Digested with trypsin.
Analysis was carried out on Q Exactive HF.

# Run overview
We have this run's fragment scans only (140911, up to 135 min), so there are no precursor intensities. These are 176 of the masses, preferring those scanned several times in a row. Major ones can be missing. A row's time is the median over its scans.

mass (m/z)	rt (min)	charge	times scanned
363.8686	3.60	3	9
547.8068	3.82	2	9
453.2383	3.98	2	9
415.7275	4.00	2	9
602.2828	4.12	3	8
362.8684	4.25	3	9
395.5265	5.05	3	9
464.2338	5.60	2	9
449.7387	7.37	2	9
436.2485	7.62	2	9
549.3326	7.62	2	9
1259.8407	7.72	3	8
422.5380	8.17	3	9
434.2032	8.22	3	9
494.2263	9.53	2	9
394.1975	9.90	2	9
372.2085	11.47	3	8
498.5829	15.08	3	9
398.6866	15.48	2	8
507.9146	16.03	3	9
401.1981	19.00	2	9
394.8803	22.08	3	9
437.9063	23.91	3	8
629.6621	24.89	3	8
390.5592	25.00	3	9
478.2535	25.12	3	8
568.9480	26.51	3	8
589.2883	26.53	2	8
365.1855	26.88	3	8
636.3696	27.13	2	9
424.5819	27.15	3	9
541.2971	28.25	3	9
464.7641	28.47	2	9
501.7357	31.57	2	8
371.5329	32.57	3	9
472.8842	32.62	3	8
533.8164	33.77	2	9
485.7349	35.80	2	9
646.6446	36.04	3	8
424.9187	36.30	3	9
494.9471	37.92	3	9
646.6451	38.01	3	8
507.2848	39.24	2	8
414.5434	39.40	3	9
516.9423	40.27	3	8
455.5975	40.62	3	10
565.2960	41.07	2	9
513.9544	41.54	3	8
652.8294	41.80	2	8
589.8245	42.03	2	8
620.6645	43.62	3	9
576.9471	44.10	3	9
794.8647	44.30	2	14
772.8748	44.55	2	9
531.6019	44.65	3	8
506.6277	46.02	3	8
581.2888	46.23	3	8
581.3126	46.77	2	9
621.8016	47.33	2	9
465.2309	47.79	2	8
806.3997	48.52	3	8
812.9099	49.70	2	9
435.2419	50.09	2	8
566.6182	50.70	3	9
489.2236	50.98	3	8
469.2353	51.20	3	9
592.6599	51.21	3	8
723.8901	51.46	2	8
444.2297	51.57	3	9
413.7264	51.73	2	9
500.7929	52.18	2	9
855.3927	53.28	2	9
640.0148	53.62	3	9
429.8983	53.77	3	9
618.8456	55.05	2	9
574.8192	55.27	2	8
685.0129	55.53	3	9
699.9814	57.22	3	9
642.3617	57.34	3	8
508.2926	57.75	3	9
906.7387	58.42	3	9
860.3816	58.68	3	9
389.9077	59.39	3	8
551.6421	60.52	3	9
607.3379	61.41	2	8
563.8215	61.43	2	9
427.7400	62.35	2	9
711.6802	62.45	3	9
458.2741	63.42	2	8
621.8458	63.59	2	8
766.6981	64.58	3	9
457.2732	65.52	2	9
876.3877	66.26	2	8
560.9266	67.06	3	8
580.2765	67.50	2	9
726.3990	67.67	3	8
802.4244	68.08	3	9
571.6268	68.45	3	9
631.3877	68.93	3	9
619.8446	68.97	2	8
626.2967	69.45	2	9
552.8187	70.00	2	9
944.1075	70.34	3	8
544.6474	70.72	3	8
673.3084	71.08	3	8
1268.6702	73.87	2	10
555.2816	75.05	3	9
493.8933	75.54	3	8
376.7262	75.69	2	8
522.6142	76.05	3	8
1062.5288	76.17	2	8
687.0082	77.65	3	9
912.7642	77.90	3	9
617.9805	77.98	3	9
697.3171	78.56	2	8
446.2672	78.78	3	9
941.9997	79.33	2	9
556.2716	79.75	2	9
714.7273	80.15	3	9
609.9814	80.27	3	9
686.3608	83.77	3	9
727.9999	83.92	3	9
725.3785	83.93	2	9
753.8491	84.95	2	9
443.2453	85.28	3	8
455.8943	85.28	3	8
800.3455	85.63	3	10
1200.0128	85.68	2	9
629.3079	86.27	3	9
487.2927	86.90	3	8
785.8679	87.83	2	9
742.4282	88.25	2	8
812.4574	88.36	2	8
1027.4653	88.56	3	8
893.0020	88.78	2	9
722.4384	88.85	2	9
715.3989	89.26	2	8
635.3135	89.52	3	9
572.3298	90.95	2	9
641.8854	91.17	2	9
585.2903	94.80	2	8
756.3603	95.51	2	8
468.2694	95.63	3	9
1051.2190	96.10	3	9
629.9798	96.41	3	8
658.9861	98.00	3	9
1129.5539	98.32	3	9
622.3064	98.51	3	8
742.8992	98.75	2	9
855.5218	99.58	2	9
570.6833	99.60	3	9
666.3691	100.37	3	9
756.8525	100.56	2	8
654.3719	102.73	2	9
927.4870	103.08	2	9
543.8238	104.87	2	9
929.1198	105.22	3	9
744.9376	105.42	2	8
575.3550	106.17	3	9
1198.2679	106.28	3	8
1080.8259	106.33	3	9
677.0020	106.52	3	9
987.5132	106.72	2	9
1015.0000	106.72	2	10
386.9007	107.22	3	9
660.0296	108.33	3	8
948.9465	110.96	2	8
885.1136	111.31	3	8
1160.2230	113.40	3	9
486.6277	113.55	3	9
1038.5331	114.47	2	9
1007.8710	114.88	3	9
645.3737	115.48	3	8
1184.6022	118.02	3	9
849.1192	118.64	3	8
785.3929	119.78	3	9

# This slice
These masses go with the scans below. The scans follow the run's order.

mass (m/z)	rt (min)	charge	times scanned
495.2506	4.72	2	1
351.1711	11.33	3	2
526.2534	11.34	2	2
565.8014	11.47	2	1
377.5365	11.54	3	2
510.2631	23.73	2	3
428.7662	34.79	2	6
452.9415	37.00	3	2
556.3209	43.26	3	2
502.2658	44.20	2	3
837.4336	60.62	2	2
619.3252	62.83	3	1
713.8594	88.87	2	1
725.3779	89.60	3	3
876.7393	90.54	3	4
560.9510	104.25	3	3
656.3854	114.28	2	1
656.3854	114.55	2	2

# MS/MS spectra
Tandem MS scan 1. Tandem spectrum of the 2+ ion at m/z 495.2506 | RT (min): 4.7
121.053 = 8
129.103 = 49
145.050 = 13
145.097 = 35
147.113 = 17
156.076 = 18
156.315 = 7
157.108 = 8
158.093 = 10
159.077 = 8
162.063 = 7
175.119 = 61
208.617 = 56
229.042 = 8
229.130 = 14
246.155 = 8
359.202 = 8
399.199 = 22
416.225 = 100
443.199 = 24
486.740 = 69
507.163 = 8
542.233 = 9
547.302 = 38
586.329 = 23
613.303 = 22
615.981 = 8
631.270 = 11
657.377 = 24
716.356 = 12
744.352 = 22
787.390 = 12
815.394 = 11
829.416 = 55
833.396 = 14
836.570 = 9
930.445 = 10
Sequence: RGNDAVMAR
Certainty: high
Also possible: none in contention
Interpreted peaks: 157.108 y1-H2O; 158.093 y1-NH3; 175.119 y1; 229.130 y2-NH3; 246.155 y2; 443.199 b4; 486.740 prec-NH3^2+; 547.302 y5; 613.303 b6; 744.352 b7; 787.390 a8; 815.394 b8; 833.396 y8

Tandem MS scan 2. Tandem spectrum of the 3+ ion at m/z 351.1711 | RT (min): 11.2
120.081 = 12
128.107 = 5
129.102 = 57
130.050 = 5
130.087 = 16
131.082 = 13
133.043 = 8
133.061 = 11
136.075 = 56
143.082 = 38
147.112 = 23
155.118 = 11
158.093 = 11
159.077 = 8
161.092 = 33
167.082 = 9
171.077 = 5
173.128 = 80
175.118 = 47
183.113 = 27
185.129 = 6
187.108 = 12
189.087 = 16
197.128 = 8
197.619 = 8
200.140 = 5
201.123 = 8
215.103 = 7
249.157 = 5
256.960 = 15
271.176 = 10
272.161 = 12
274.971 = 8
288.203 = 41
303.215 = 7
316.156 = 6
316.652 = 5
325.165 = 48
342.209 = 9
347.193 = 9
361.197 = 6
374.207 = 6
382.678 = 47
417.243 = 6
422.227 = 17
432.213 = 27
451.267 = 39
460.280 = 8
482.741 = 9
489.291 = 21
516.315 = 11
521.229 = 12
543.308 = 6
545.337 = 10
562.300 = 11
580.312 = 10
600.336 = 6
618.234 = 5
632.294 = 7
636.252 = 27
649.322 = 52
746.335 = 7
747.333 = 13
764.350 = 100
Sequence: STVDC(cam)WRK
Certainty: very high
Also possible: none in contention
Interpreted peaks: 129.102 y1-H2O; 130.087 y1-NH3; 133.043 imm. C(cam); 147.112 y1; 161.092 a2; 171.077 b2-H2O; 189.087 b2; 303.215 y2; 316.652 y4-NH3^2+; 325.165 y4^2+; 382.678 y5^2+; 432.213 y6^2+; 482.741 y7^2+; 489.291 y3; 632.294 y4-NH3; 649.322 y4; 746.335 y5-H2O; 764.350 y5

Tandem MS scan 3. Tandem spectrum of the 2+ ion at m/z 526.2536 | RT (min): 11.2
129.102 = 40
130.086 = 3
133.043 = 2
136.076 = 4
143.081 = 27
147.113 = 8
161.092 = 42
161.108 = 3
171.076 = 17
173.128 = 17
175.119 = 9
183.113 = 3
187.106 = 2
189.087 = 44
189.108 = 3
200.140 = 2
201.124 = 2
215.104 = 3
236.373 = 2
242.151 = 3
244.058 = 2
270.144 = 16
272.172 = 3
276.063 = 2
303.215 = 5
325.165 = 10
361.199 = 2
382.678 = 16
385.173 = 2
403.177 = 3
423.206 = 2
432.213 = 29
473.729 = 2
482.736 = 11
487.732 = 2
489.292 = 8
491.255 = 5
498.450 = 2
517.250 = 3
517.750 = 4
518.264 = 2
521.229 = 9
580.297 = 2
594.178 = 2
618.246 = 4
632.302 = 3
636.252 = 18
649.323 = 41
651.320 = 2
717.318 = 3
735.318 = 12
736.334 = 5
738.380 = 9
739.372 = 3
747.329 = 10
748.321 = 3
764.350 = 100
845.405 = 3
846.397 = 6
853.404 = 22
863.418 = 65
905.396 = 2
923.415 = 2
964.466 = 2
The same neutral mass as scan 2, at another charge and at about the same time. Recurring here: scan 2's y2, y3, y4, y4^2+, y5, y5^2+, y6^2+ and y7^2+.
Sequence: STVDC(cam)WRK
Certainty: very high
Also possible: none in contention
Interpreted peaks: 129.102 y1-H2O; 130.086 y1-NH3; 133.043 imm. C(cam); 147.113 y1; 161.092 a2; 171.076 b2-H2O; 173.128 internal TV-CO; 183.113 internal TV-H2O; 187.106 internal VD-CO; 189.087 b2; 201.124 internal TV; 215.104 internal VD; 270.144 b3-H2O; 276.063 internal DC(cam); 303.215 y2; 325.165 y4^2+; 382.678 y5^2+; 385.173 b4-H2O; 423.206 y6-H2O^2+; 432.213 y6^2+; 473.729 y7-H2O^2+; 482.736 y7^2+; 489.292 y3; 517.250 prec-H2O^2+; 517.750 prec-H2O^2+ isotope; 618.246 internal DC(cam)WR; 632.302 y4-NH3; 649.323 y4; 747.329 y5-NH3; 764.350 y5; 845.405 y6-H2O; 846.397 y6-NH3; 863.418 y6; 905.396 b7; 964.466 y7

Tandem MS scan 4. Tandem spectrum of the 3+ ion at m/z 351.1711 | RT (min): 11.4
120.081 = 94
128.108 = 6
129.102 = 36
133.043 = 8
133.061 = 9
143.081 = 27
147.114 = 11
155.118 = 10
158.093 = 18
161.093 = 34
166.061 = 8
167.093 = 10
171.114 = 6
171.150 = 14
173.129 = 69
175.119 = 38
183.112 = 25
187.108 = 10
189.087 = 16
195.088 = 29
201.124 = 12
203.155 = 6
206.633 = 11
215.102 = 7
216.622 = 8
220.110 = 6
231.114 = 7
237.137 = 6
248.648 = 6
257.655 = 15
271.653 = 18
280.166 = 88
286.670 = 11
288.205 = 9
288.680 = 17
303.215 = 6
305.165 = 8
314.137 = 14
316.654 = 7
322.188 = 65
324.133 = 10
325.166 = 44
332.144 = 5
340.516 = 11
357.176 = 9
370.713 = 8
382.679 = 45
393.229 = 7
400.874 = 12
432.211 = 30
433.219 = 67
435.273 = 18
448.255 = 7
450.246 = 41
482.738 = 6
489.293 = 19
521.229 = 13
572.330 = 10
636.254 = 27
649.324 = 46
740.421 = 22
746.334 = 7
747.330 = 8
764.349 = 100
The same precursor as scan 2 and at about the same time. Shared peaks include that scan's y2, y3, y4, y4^2+, y5, y5^2+, y6^2+ and y7^2+.
Sequence: STVDC(cam)WRK
Certainty: very high
Also possible: none in contention
Interpreted peaks: 129.102 y1-H2O; 133.043 imm. C(cam); 147.114 y1; 161.093 a2; 189.087 b2; 303.215 y2; 316.654 y4-NH3^2+; 325.166 y4^2+; 382.679 y5^2+; 432.211 y6^2+; 482.738 y7^2+; 489.293 y3; 649.324 y4; 746.334 y5-H2O; 747.330 y5-NH3; 764.349 y5

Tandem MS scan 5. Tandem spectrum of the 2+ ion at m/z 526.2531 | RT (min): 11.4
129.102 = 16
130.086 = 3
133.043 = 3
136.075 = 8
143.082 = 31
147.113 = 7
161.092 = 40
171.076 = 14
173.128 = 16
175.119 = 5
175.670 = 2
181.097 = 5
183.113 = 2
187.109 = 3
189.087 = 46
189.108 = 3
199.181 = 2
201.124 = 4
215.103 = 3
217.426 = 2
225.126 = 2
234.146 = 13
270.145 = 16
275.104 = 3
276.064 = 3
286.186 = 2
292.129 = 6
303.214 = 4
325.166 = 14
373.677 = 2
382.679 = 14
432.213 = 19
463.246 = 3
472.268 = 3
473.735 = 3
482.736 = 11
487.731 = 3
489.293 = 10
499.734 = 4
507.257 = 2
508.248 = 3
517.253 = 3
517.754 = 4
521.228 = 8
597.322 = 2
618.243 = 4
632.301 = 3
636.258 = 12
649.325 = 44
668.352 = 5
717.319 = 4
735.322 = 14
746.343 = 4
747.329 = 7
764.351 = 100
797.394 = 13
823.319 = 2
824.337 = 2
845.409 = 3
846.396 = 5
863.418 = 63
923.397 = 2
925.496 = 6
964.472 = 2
The same neutral mass as scan 2, in a different charge state and at about the same time. The peaks in common include that scan's y2, y3, y4, y4^2+, y5, y5^2+, y6^2+ and y7^2+.
Sequence: STVDC(cam)WRK
Certainty: very high
Also possible: none in contention
Interpreted peaks: 129.102 y1-H2O; 130.086 y1-NH3; 133.043 imm. C(cam); 147.113 y1; 161.092 a2; 171.076 b2-H2O; 173.128 internal TV-CO; 183.113 internal TV-H2O; 187.109 internal VD-CO; 189.087 b2; 201.124 internal TV; 215.103 internal VD; 270.145 b3-H2O; 276.064 internal DC(cam); 286.186 y2-NH3; 303.214 y2; 325.166 y4^2+; 373.677 y5-H2O^2+; 382.679 y5^2+; 432.213 y6^2+; 472.268 y3-NH3; 473.735 y7-H2O^2+; 482.736 y7^2+; 489.293 y3; 517.253 prec-H2O^2+; 618.243 internal DC(cam)WR; 632.301 y4-NH3; 649.325 y4; 746.343 y5-H2O; 747.329 y5-NH3; 764.351 y5; 845.409 y6-H2O; 846.396 y6-NH3; 863.418 y6; 964.472 y7

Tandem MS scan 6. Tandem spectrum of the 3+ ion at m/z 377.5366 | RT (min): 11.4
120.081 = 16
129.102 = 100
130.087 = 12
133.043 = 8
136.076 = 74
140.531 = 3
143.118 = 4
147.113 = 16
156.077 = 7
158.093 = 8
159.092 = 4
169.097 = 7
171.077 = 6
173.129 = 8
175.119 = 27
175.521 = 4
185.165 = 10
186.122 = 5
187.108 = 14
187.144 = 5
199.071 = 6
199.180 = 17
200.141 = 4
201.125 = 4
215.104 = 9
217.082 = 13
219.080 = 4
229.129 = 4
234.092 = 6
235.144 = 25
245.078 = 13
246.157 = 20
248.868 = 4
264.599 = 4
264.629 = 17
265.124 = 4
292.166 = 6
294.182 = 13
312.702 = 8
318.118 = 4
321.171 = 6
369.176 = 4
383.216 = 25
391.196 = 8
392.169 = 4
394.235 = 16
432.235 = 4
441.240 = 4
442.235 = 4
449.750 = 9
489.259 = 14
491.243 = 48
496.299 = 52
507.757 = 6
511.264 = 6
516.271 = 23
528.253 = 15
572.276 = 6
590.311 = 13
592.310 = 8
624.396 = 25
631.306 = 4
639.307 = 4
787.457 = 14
Sequence: VDEYKLHAR
Certainty: very high
Also possible: none in contention
Interpreted peaks: 136.076 imm. Y; 158.093 y1-NH3; 175.119 y1; 187.108 a2; 215.104 b2; 229.129 y2-NH3; 246.157 y2; 312.702 y5^2+; 383.216 y3; 394.235 y6^2+; 449.750 y7-H2O^2+; 496.299 y4; 507.757 y8-NH3^2+; 516.271 y8^2+; 624.396 y5; 787.457 y6

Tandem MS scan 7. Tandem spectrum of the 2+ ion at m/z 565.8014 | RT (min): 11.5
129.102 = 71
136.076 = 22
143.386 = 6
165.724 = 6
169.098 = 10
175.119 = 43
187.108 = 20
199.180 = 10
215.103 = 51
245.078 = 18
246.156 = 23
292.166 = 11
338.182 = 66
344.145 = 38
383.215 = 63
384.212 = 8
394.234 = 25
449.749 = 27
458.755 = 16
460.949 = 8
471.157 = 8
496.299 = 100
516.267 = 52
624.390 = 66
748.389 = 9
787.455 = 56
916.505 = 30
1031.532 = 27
Same neutral mass as scan 6, in a different charge state and at about the same time. Shared peaks include that scan's y1, y2, y3, y4, y5, y6, y6^2+ and y8^2+.
Sequence: VDEYKLHAR
Certainty: very high
Also possible: none in contention
Interpreted peaks: 136.076 imm. Y; 175.119 y1; 187.108 a2; 215.103 b2; 245.078 internal DE; 246.156 y2; 292.166 internal YK; 344.145 b3; 383.215 y3; 394.234 y6^2+; 449.749 y7-H2O^2+; 458.755 y7^2+; 496.299 y4; 516.267 y8^2+; 624.390 y5; 748.389 b6; 787.455 y6; 916.505 y7; 1031.532 y8

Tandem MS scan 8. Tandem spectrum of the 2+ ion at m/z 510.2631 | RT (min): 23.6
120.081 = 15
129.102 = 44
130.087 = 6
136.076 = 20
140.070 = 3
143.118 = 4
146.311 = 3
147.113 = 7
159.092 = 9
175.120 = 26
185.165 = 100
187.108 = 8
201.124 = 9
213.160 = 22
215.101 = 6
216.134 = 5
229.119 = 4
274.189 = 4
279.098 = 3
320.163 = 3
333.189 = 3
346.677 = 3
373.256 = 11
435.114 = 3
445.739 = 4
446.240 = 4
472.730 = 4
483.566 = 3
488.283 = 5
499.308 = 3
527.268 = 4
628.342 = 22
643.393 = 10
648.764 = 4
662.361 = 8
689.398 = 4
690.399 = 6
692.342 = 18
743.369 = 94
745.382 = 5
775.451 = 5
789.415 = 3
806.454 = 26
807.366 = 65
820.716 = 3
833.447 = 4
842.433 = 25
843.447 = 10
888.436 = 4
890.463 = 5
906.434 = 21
Sequence: IVDGM(ox)DVVR
Certainty: very high
Also possible: none in contention
Interpreted peaks: 175.120 y1; 185.165 a2; 187.108 internal VD-CO; 213.160 b2; 215.101 internal VD; 274.189 y2; 346.677 y6^2+; 373.256 y3; 488.283 y4; 628.342 y6-CH4SO; 692.342 y6; 743.369 y7-CH4SO; 807.366 y7; 842.433 y8-CH4SO; 888.436 y8-H2O; 906.434 y8

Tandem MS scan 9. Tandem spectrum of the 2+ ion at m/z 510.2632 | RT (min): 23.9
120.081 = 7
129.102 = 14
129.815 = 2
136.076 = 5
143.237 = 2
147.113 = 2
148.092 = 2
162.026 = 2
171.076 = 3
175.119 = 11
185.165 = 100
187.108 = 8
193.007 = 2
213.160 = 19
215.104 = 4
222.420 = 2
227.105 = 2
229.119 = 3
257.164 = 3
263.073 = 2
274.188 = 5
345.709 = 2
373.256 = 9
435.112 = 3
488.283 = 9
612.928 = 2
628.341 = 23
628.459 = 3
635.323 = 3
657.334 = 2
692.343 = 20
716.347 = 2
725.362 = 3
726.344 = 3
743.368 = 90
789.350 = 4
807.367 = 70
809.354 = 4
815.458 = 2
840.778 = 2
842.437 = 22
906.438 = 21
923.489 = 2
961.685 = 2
The same precursor as scan 8 and at about the same time. Recurring here: scan 8's b2, y1, y2, y3, y4, y6, y7 and y8.
Sequence: IVDGM(ox)DVVR
Certainty: very high
Also possible: none in contention
Interpreted peaks: 175.119 y1; 185.165 a2; 187.108 internal VD-CO; 213.160 b2; 215.104 internal VD; 257.164 y2-NH3; 274.188 y2; 373.256 y3; 488.283 y4; 628.341 y6-CH4SO; 635.323 y5; 692.343 y6; 743.368 y7-CH4SO; 789.350 y7-H2O; 807.367 y7; 842.437 y8-CH4SO; 906.438 y8

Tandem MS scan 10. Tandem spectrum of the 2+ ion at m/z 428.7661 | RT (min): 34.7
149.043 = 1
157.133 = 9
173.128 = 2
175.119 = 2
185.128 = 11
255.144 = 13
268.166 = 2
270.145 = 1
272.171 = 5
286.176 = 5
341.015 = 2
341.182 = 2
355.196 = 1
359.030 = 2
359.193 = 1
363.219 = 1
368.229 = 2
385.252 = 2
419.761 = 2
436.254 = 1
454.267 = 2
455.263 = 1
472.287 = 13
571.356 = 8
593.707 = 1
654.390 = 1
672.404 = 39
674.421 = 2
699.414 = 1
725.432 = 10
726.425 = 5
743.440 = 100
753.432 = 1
Sequence: LATVSLPR
Certainty: very high
Also possible: none in contention
Interpreted peaks: 157.133 a2; 175.119 y1; 185.128 b2; 255.144 y2-NH3; 268.166 b3-H2O; 272.171 y2; 286.176 b3; 359.193 internal ATVS; 363.219 y7-H2O^2+; 368.229 y3-NH3; 419.761 prec-H2O^2+; 454.267 b5-H2O; 455.263 y4-NH3; 472.287 y4; 571.356 y5; 654.390 y6-H2O; 672.404 y6; 725.432 y7-H2O; 743.440 y7

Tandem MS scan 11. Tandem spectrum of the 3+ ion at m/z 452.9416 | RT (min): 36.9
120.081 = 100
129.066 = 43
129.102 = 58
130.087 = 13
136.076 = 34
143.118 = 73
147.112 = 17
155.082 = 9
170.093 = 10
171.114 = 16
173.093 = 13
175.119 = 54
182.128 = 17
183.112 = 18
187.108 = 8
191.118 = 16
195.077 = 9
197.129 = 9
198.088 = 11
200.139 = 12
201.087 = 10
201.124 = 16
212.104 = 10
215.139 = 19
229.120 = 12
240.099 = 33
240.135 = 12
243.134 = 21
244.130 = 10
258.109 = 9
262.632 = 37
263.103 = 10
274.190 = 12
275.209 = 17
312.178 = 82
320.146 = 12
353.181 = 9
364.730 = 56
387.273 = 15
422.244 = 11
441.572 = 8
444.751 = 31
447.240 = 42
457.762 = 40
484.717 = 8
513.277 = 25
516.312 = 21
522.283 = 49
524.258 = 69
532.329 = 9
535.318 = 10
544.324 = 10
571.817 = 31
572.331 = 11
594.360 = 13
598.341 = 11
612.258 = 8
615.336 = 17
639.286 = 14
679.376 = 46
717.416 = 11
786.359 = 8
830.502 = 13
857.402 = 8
Sequence: GLVEKLEVVDKK
Certainty: high
Also possible: none in contention
Interpreted peaks: 129.102 y1-H2O; 130.087 y1-NH3; 143.118 a2; 147.112 y1; 171.114 b2; 187.108 y3-NH3^2+; 275.209 y2; 535.318 y9-H2O^2+; 544.324 y9^2+; 717.416 y6; 830.502 y7

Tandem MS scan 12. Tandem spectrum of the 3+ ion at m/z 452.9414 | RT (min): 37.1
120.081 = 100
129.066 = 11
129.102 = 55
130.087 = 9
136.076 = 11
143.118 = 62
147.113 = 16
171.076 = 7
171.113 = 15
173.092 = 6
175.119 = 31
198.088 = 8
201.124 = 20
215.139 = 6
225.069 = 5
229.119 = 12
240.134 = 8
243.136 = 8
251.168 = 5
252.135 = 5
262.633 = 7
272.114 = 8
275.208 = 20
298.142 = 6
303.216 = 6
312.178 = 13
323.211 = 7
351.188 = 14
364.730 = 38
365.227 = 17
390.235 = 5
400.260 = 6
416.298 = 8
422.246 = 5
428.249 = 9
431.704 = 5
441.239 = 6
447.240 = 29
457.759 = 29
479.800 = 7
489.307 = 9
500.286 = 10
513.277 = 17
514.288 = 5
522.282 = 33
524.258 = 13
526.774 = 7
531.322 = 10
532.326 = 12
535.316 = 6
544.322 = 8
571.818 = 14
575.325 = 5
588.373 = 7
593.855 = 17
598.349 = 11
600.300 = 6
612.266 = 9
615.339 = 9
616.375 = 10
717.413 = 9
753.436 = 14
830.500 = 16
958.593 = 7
Same precursor as scan 11 and at about the same time. Shared peaks include that scan's b2, y1, y2, y6, y7 and y9^2+.
Sequence: GLVEKLEVVDKK
Certainty: very high
Also possible: none in contention
Interpreted peaks: 129.102 y1-H2O; 130.087 y1-NH3; 143.118 a2; 147.113 y1; 171.113 b2; 275.208 y2; 390.235 y3; 479.800 y8^2+; 489.307 y4; 535.316 y9-H2O^2+; 544.322 y9^2+; 588.373 y5; 593.855 y10^2+; 717.413 y6; 830.500 y7; 958.593 y8

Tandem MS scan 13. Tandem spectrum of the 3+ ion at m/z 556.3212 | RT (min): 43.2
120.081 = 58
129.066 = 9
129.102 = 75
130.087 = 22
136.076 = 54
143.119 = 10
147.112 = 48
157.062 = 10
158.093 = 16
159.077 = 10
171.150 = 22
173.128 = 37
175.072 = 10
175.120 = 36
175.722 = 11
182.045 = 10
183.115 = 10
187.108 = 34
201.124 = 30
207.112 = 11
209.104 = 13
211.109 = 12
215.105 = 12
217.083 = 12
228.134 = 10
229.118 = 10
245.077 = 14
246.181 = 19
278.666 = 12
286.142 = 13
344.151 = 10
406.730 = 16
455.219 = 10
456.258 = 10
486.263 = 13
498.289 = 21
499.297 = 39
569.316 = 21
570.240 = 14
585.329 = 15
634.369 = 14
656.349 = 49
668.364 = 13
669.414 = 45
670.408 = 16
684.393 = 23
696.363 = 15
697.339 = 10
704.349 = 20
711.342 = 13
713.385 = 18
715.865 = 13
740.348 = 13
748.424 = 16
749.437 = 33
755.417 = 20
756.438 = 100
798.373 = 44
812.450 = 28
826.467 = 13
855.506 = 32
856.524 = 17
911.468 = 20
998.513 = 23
Sequence: VVKEEVQVSLGPQVR
Certainty: very high
Also possible: none in contention
Interpreted peaks: 158.093 y1-NH3; 171.150 a2; 175.120 y1; 278.666 y5^2+; 406.730 b7^2+; 456.258 b8^2+; 499.297 y4; 585.329 b5; 669.414 y6; 684.393 b6; 756.438 y7; 812.450 b7; 855.506 y8

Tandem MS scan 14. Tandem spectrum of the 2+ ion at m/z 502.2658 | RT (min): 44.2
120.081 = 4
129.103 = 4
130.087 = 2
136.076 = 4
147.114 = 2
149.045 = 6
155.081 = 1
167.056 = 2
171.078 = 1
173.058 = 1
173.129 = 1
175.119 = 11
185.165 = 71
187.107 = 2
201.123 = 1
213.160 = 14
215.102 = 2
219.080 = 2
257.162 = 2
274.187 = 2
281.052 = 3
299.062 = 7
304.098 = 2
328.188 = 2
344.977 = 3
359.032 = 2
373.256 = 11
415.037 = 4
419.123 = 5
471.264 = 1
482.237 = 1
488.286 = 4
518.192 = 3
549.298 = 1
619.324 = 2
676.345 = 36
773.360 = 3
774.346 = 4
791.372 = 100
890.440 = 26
Compared with scan 8, the neutral mass is about 15.99 Da lighter. Shared peaks include scan 8's b2, y1, y2, y3 and y4. Shifted by that mass: that scan's y6 to 676.345, y7 to 791.372, y8 to 890.440.
Sequence: IVDGMDVVR
Certainty: very high
Also possible: none in contention
Interpreted peaks: 173.058 internal DG; 175.119 y1; 185.165 a2; 187.107 internal VD-CO; 213.160 b2; 215.102 internal VD; 257.162 y2-NH3; 274.187 y2; 304.098 internal DGM; 328.188 b3; 373.256 y3; 419.123 internal DGMD; 488.286 y4; 619.324 y5; 676.345 y6; 773.360 y7-H2O; 774.346 y7-NH3; 791.372 y7; 890.440 y8

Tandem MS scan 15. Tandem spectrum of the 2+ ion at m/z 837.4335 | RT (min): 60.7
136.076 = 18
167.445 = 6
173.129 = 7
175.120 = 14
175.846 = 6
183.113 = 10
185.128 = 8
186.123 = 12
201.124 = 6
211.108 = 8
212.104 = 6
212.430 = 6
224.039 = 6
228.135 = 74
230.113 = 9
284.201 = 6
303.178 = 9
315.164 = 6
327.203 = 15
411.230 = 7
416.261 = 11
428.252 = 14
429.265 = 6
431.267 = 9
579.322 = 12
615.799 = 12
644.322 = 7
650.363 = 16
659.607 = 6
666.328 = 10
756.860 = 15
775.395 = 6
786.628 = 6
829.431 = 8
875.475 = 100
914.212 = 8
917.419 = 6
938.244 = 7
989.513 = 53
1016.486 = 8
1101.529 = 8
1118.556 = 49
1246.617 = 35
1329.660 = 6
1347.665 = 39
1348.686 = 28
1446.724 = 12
Sequence: no confident match

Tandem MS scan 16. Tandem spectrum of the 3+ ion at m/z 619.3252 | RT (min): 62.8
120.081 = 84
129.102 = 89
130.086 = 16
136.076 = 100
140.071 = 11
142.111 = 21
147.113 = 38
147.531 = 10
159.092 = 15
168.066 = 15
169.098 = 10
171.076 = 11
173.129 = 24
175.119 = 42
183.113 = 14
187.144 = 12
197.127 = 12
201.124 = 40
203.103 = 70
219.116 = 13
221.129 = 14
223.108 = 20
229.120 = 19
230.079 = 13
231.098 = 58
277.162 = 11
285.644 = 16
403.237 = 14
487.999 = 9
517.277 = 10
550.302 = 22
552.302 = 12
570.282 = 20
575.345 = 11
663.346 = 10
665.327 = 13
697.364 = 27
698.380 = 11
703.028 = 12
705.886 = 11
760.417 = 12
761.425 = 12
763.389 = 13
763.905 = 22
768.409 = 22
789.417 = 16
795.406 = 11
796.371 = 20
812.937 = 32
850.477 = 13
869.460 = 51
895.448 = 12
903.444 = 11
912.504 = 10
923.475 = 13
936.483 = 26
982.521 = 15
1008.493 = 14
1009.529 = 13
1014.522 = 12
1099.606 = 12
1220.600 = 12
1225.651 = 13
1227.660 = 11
Sequence: TEVDGKDKITAFFVER with an M+1 precursor
Certainty: very high
Also possible: none in contention
Interpreted peaks: 120.081 imm. F; 175.119 y1; 203.103 a2; 231.098 b2; 403.237 y3; 550.302 y4; 697.364 y5; 705.886 y12^2+; 768.409 y6; 812.937 y14^2+; 869.460 y7; 982.521 y8; 1225.651 y10

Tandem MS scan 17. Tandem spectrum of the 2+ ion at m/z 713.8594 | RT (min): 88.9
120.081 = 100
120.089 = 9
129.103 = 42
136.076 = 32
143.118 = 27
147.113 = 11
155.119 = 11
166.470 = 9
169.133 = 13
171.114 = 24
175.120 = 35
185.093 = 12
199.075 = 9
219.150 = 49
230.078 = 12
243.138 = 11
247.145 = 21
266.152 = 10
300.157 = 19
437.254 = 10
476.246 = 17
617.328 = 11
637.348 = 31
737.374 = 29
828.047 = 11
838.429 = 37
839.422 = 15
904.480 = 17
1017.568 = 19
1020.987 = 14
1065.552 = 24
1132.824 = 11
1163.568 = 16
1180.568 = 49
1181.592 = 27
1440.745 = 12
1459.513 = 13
Sequence: FVDNLTNWYVR
Certainty: very high
Also possible: none in contention
Interpreted peaks: 120.081 imm. F; 136.076 imm. Y; 175.120 y1; 219.150 a2; 230.078 internal DN; 247.145 b2; 437.254 y3; 737.374 y5; 838.429 y6; 1065.552 y8; 1163.568 y9-NH3; 1180.568 y9

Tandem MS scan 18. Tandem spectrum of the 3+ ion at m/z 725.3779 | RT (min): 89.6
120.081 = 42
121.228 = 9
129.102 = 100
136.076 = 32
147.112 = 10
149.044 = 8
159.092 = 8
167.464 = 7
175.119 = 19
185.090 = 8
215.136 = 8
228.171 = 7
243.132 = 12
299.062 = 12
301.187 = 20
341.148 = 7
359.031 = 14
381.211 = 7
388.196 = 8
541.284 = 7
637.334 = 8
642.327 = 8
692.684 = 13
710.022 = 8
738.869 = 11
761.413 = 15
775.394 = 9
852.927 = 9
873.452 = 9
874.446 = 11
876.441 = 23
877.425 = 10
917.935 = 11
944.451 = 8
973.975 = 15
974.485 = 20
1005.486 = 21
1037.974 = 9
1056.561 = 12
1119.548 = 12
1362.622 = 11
Sequence: VKLEQTLDELEDSLEREK
Certainty: high
Also possible: none in contention
Interpreted peaks: 129.102 y1-H2O; 147.112 y1; 228.171 b2; 381.211 y6^2+; 761.413 y6; 852.927 y14^2+; 876.441 y7; 973.975 y16^2+; 974.485 y16^2+ isotope; 1005.486 y8; 1056.561 b9; 1362.622 y11

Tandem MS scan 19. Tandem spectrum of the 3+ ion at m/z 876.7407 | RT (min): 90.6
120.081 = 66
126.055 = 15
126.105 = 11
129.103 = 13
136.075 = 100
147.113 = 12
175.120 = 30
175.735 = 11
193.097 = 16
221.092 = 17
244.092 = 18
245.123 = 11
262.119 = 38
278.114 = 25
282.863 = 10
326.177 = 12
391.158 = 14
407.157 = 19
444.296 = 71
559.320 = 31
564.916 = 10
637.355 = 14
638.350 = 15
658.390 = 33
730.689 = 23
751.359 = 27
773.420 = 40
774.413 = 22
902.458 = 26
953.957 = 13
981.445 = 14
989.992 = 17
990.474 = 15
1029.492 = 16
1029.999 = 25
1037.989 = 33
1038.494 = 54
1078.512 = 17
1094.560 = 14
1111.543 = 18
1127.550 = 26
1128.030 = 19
Sequence: unknown

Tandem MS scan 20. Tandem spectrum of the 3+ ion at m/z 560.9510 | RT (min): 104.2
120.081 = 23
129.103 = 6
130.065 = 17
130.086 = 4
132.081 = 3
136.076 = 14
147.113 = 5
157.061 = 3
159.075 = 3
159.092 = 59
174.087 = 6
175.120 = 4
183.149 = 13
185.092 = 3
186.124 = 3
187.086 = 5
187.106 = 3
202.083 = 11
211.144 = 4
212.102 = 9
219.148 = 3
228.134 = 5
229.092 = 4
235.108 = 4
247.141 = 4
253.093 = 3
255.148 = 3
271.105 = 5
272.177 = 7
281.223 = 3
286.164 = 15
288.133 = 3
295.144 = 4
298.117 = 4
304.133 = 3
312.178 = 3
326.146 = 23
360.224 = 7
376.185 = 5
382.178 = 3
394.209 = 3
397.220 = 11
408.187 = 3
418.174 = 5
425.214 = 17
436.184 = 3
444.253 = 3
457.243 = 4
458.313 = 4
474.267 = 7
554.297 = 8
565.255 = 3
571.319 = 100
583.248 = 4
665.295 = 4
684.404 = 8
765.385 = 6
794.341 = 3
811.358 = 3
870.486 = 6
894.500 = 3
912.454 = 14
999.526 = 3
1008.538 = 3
Sequence: NSSFFVEWIPNNVK
Certainty: very high
Also possible: none in contention
Interpreted peaks: 120.081 imm. F; 129.103 y1-H2O; 130.086 y1-NH3; 147.113 y1; 159.092 imm. W; 174.087 a2; 183.149 internal IP-CO; 202.083 b2; 211.144 internal IP; 212.102 internal PN; 229.092 internal NN; 235.108 internal SF; 271.105 b3-H2O; 286.164 y5^2+; 295.144 internal FF; 326.146 internal PNN; 360.224 y3; 376.185 internal FVE; 382.178 internal SFF; 408.187 a4; 418.174 b4-H2O; 425.214 internal PNNV; 436.184 b4; 457.243 y4-NH3; 474.267 y4; 554.297 y5-NH3; 571.319 y5; 583.248 b5; 665.295 b6-NH3; 684.404 y6; 794.341 b7-NH3; 811.358 b7; 870.486 y7; 999.526 y8

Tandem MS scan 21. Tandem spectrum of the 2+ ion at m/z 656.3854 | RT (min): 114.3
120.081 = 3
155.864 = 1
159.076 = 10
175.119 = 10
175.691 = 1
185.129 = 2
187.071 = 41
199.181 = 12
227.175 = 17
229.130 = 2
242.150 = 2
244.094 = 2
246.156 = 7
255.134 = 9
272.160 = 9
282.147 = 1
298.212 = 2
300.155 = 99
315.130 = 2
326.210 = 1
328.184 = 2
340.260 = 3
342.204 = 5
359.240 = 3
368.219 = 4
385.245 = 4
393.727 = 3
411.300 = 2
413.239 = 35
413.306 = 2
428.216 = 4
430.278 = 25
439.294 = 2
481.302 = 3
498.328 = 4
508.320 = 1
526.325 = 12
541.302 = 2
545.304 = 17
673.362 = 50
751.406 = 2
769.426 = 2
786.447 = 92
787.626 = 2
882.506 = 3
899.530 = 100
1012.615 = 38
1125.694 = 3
Sequence: DAIVQAELLIAR
Certainty: high
Also possible: none in contention
Interpreted peaks: 159.076 a2; 175.119 y1; 187.071 b2; 229.130 y2-NH3; 246.156 y2; 272.160 a3; 282.147 b3-H2O; 298.212 internal LIA; 300.155 b3; 340.260 internal LLI; 359.240 y3; 411.300 internal LLIA; 428.216 internal VQAE; 1012.615 y9; 1125.694 y10

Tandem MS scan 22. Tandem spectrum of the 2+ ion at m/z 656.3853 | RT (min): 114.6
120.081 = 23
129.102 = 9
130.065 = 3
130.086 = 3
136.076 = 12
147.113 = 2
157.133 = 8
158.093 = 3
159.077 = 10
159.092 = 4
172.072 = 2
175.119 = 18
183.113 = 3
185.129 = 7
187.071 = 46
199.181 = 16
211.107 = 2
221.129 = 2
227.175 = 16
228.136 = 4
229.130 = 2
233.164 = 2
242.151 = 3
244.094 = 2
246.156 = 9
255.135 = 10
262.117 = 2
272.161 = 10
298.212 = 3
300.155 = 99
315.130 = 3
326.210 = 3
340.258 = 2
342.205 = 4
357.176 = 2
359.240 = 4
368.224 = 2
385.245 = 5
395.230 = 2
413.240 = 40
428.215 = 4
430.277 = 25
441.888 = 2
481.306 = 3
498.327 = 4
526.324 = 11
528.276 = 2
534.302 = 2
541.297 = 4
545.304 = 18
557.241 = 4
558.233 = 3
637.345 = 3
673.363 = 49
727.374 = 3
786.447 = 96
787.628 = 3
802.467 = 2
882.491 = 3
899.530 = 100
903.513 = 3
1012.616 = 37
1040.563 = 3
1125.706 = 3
Same precursor as scan 21 and at about the same time. Recurring here: scan 21's b2, b3, y1, y2, y3, y9 and y10.
Sequence: DAIVQAELLIAR
Certainty: very high
Also possible: none in contention
Interpreted peaks: 158.093 y1-NH3; 159.077 a2; 175.119 y1; 187.071 b2; 229.130 y2-NH3; 246.156 y2; 272.161 a3; 298.212 internal LIA; 300.155 b3; 340.258 internal LLI; 359.240 y3; 428.215 internal VQAE; 1012.616 y9; 1125.706 y10

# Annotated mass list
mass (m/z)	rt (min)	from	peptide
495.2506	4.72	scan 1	RGNDAVMAR
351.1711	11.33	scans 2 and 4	STVDC(cam)WRK
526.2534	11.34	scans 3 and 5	STVDC(cam)WRK
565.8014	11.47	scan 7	VDEYKLHAR
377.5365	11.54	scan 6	VDEYKLHAR
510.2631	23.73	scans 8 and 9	IVDGM(ox)DVVR
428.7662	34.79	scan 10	LATVSLPR
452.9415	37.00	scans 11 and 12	GLVEKLEVVDKK
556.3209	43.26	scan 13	VVKEEVQVSLGPQVR
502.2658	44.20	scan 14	IVDGMDVVR
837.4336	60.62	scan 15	unknown
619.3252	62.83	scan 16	TEVDGKDKITAFFVER with an M+1 precursor
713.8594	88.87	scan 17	FVDNLTNWYVR
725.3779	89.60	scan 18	VKLEQTLDELEDSLEREK
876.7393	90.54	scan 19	unknown
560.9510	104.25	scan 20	NSSFFVEWIPNNVK
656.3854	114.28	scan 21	DAIVQAELLIAR
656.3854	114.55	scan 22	DAIVQAELLIAR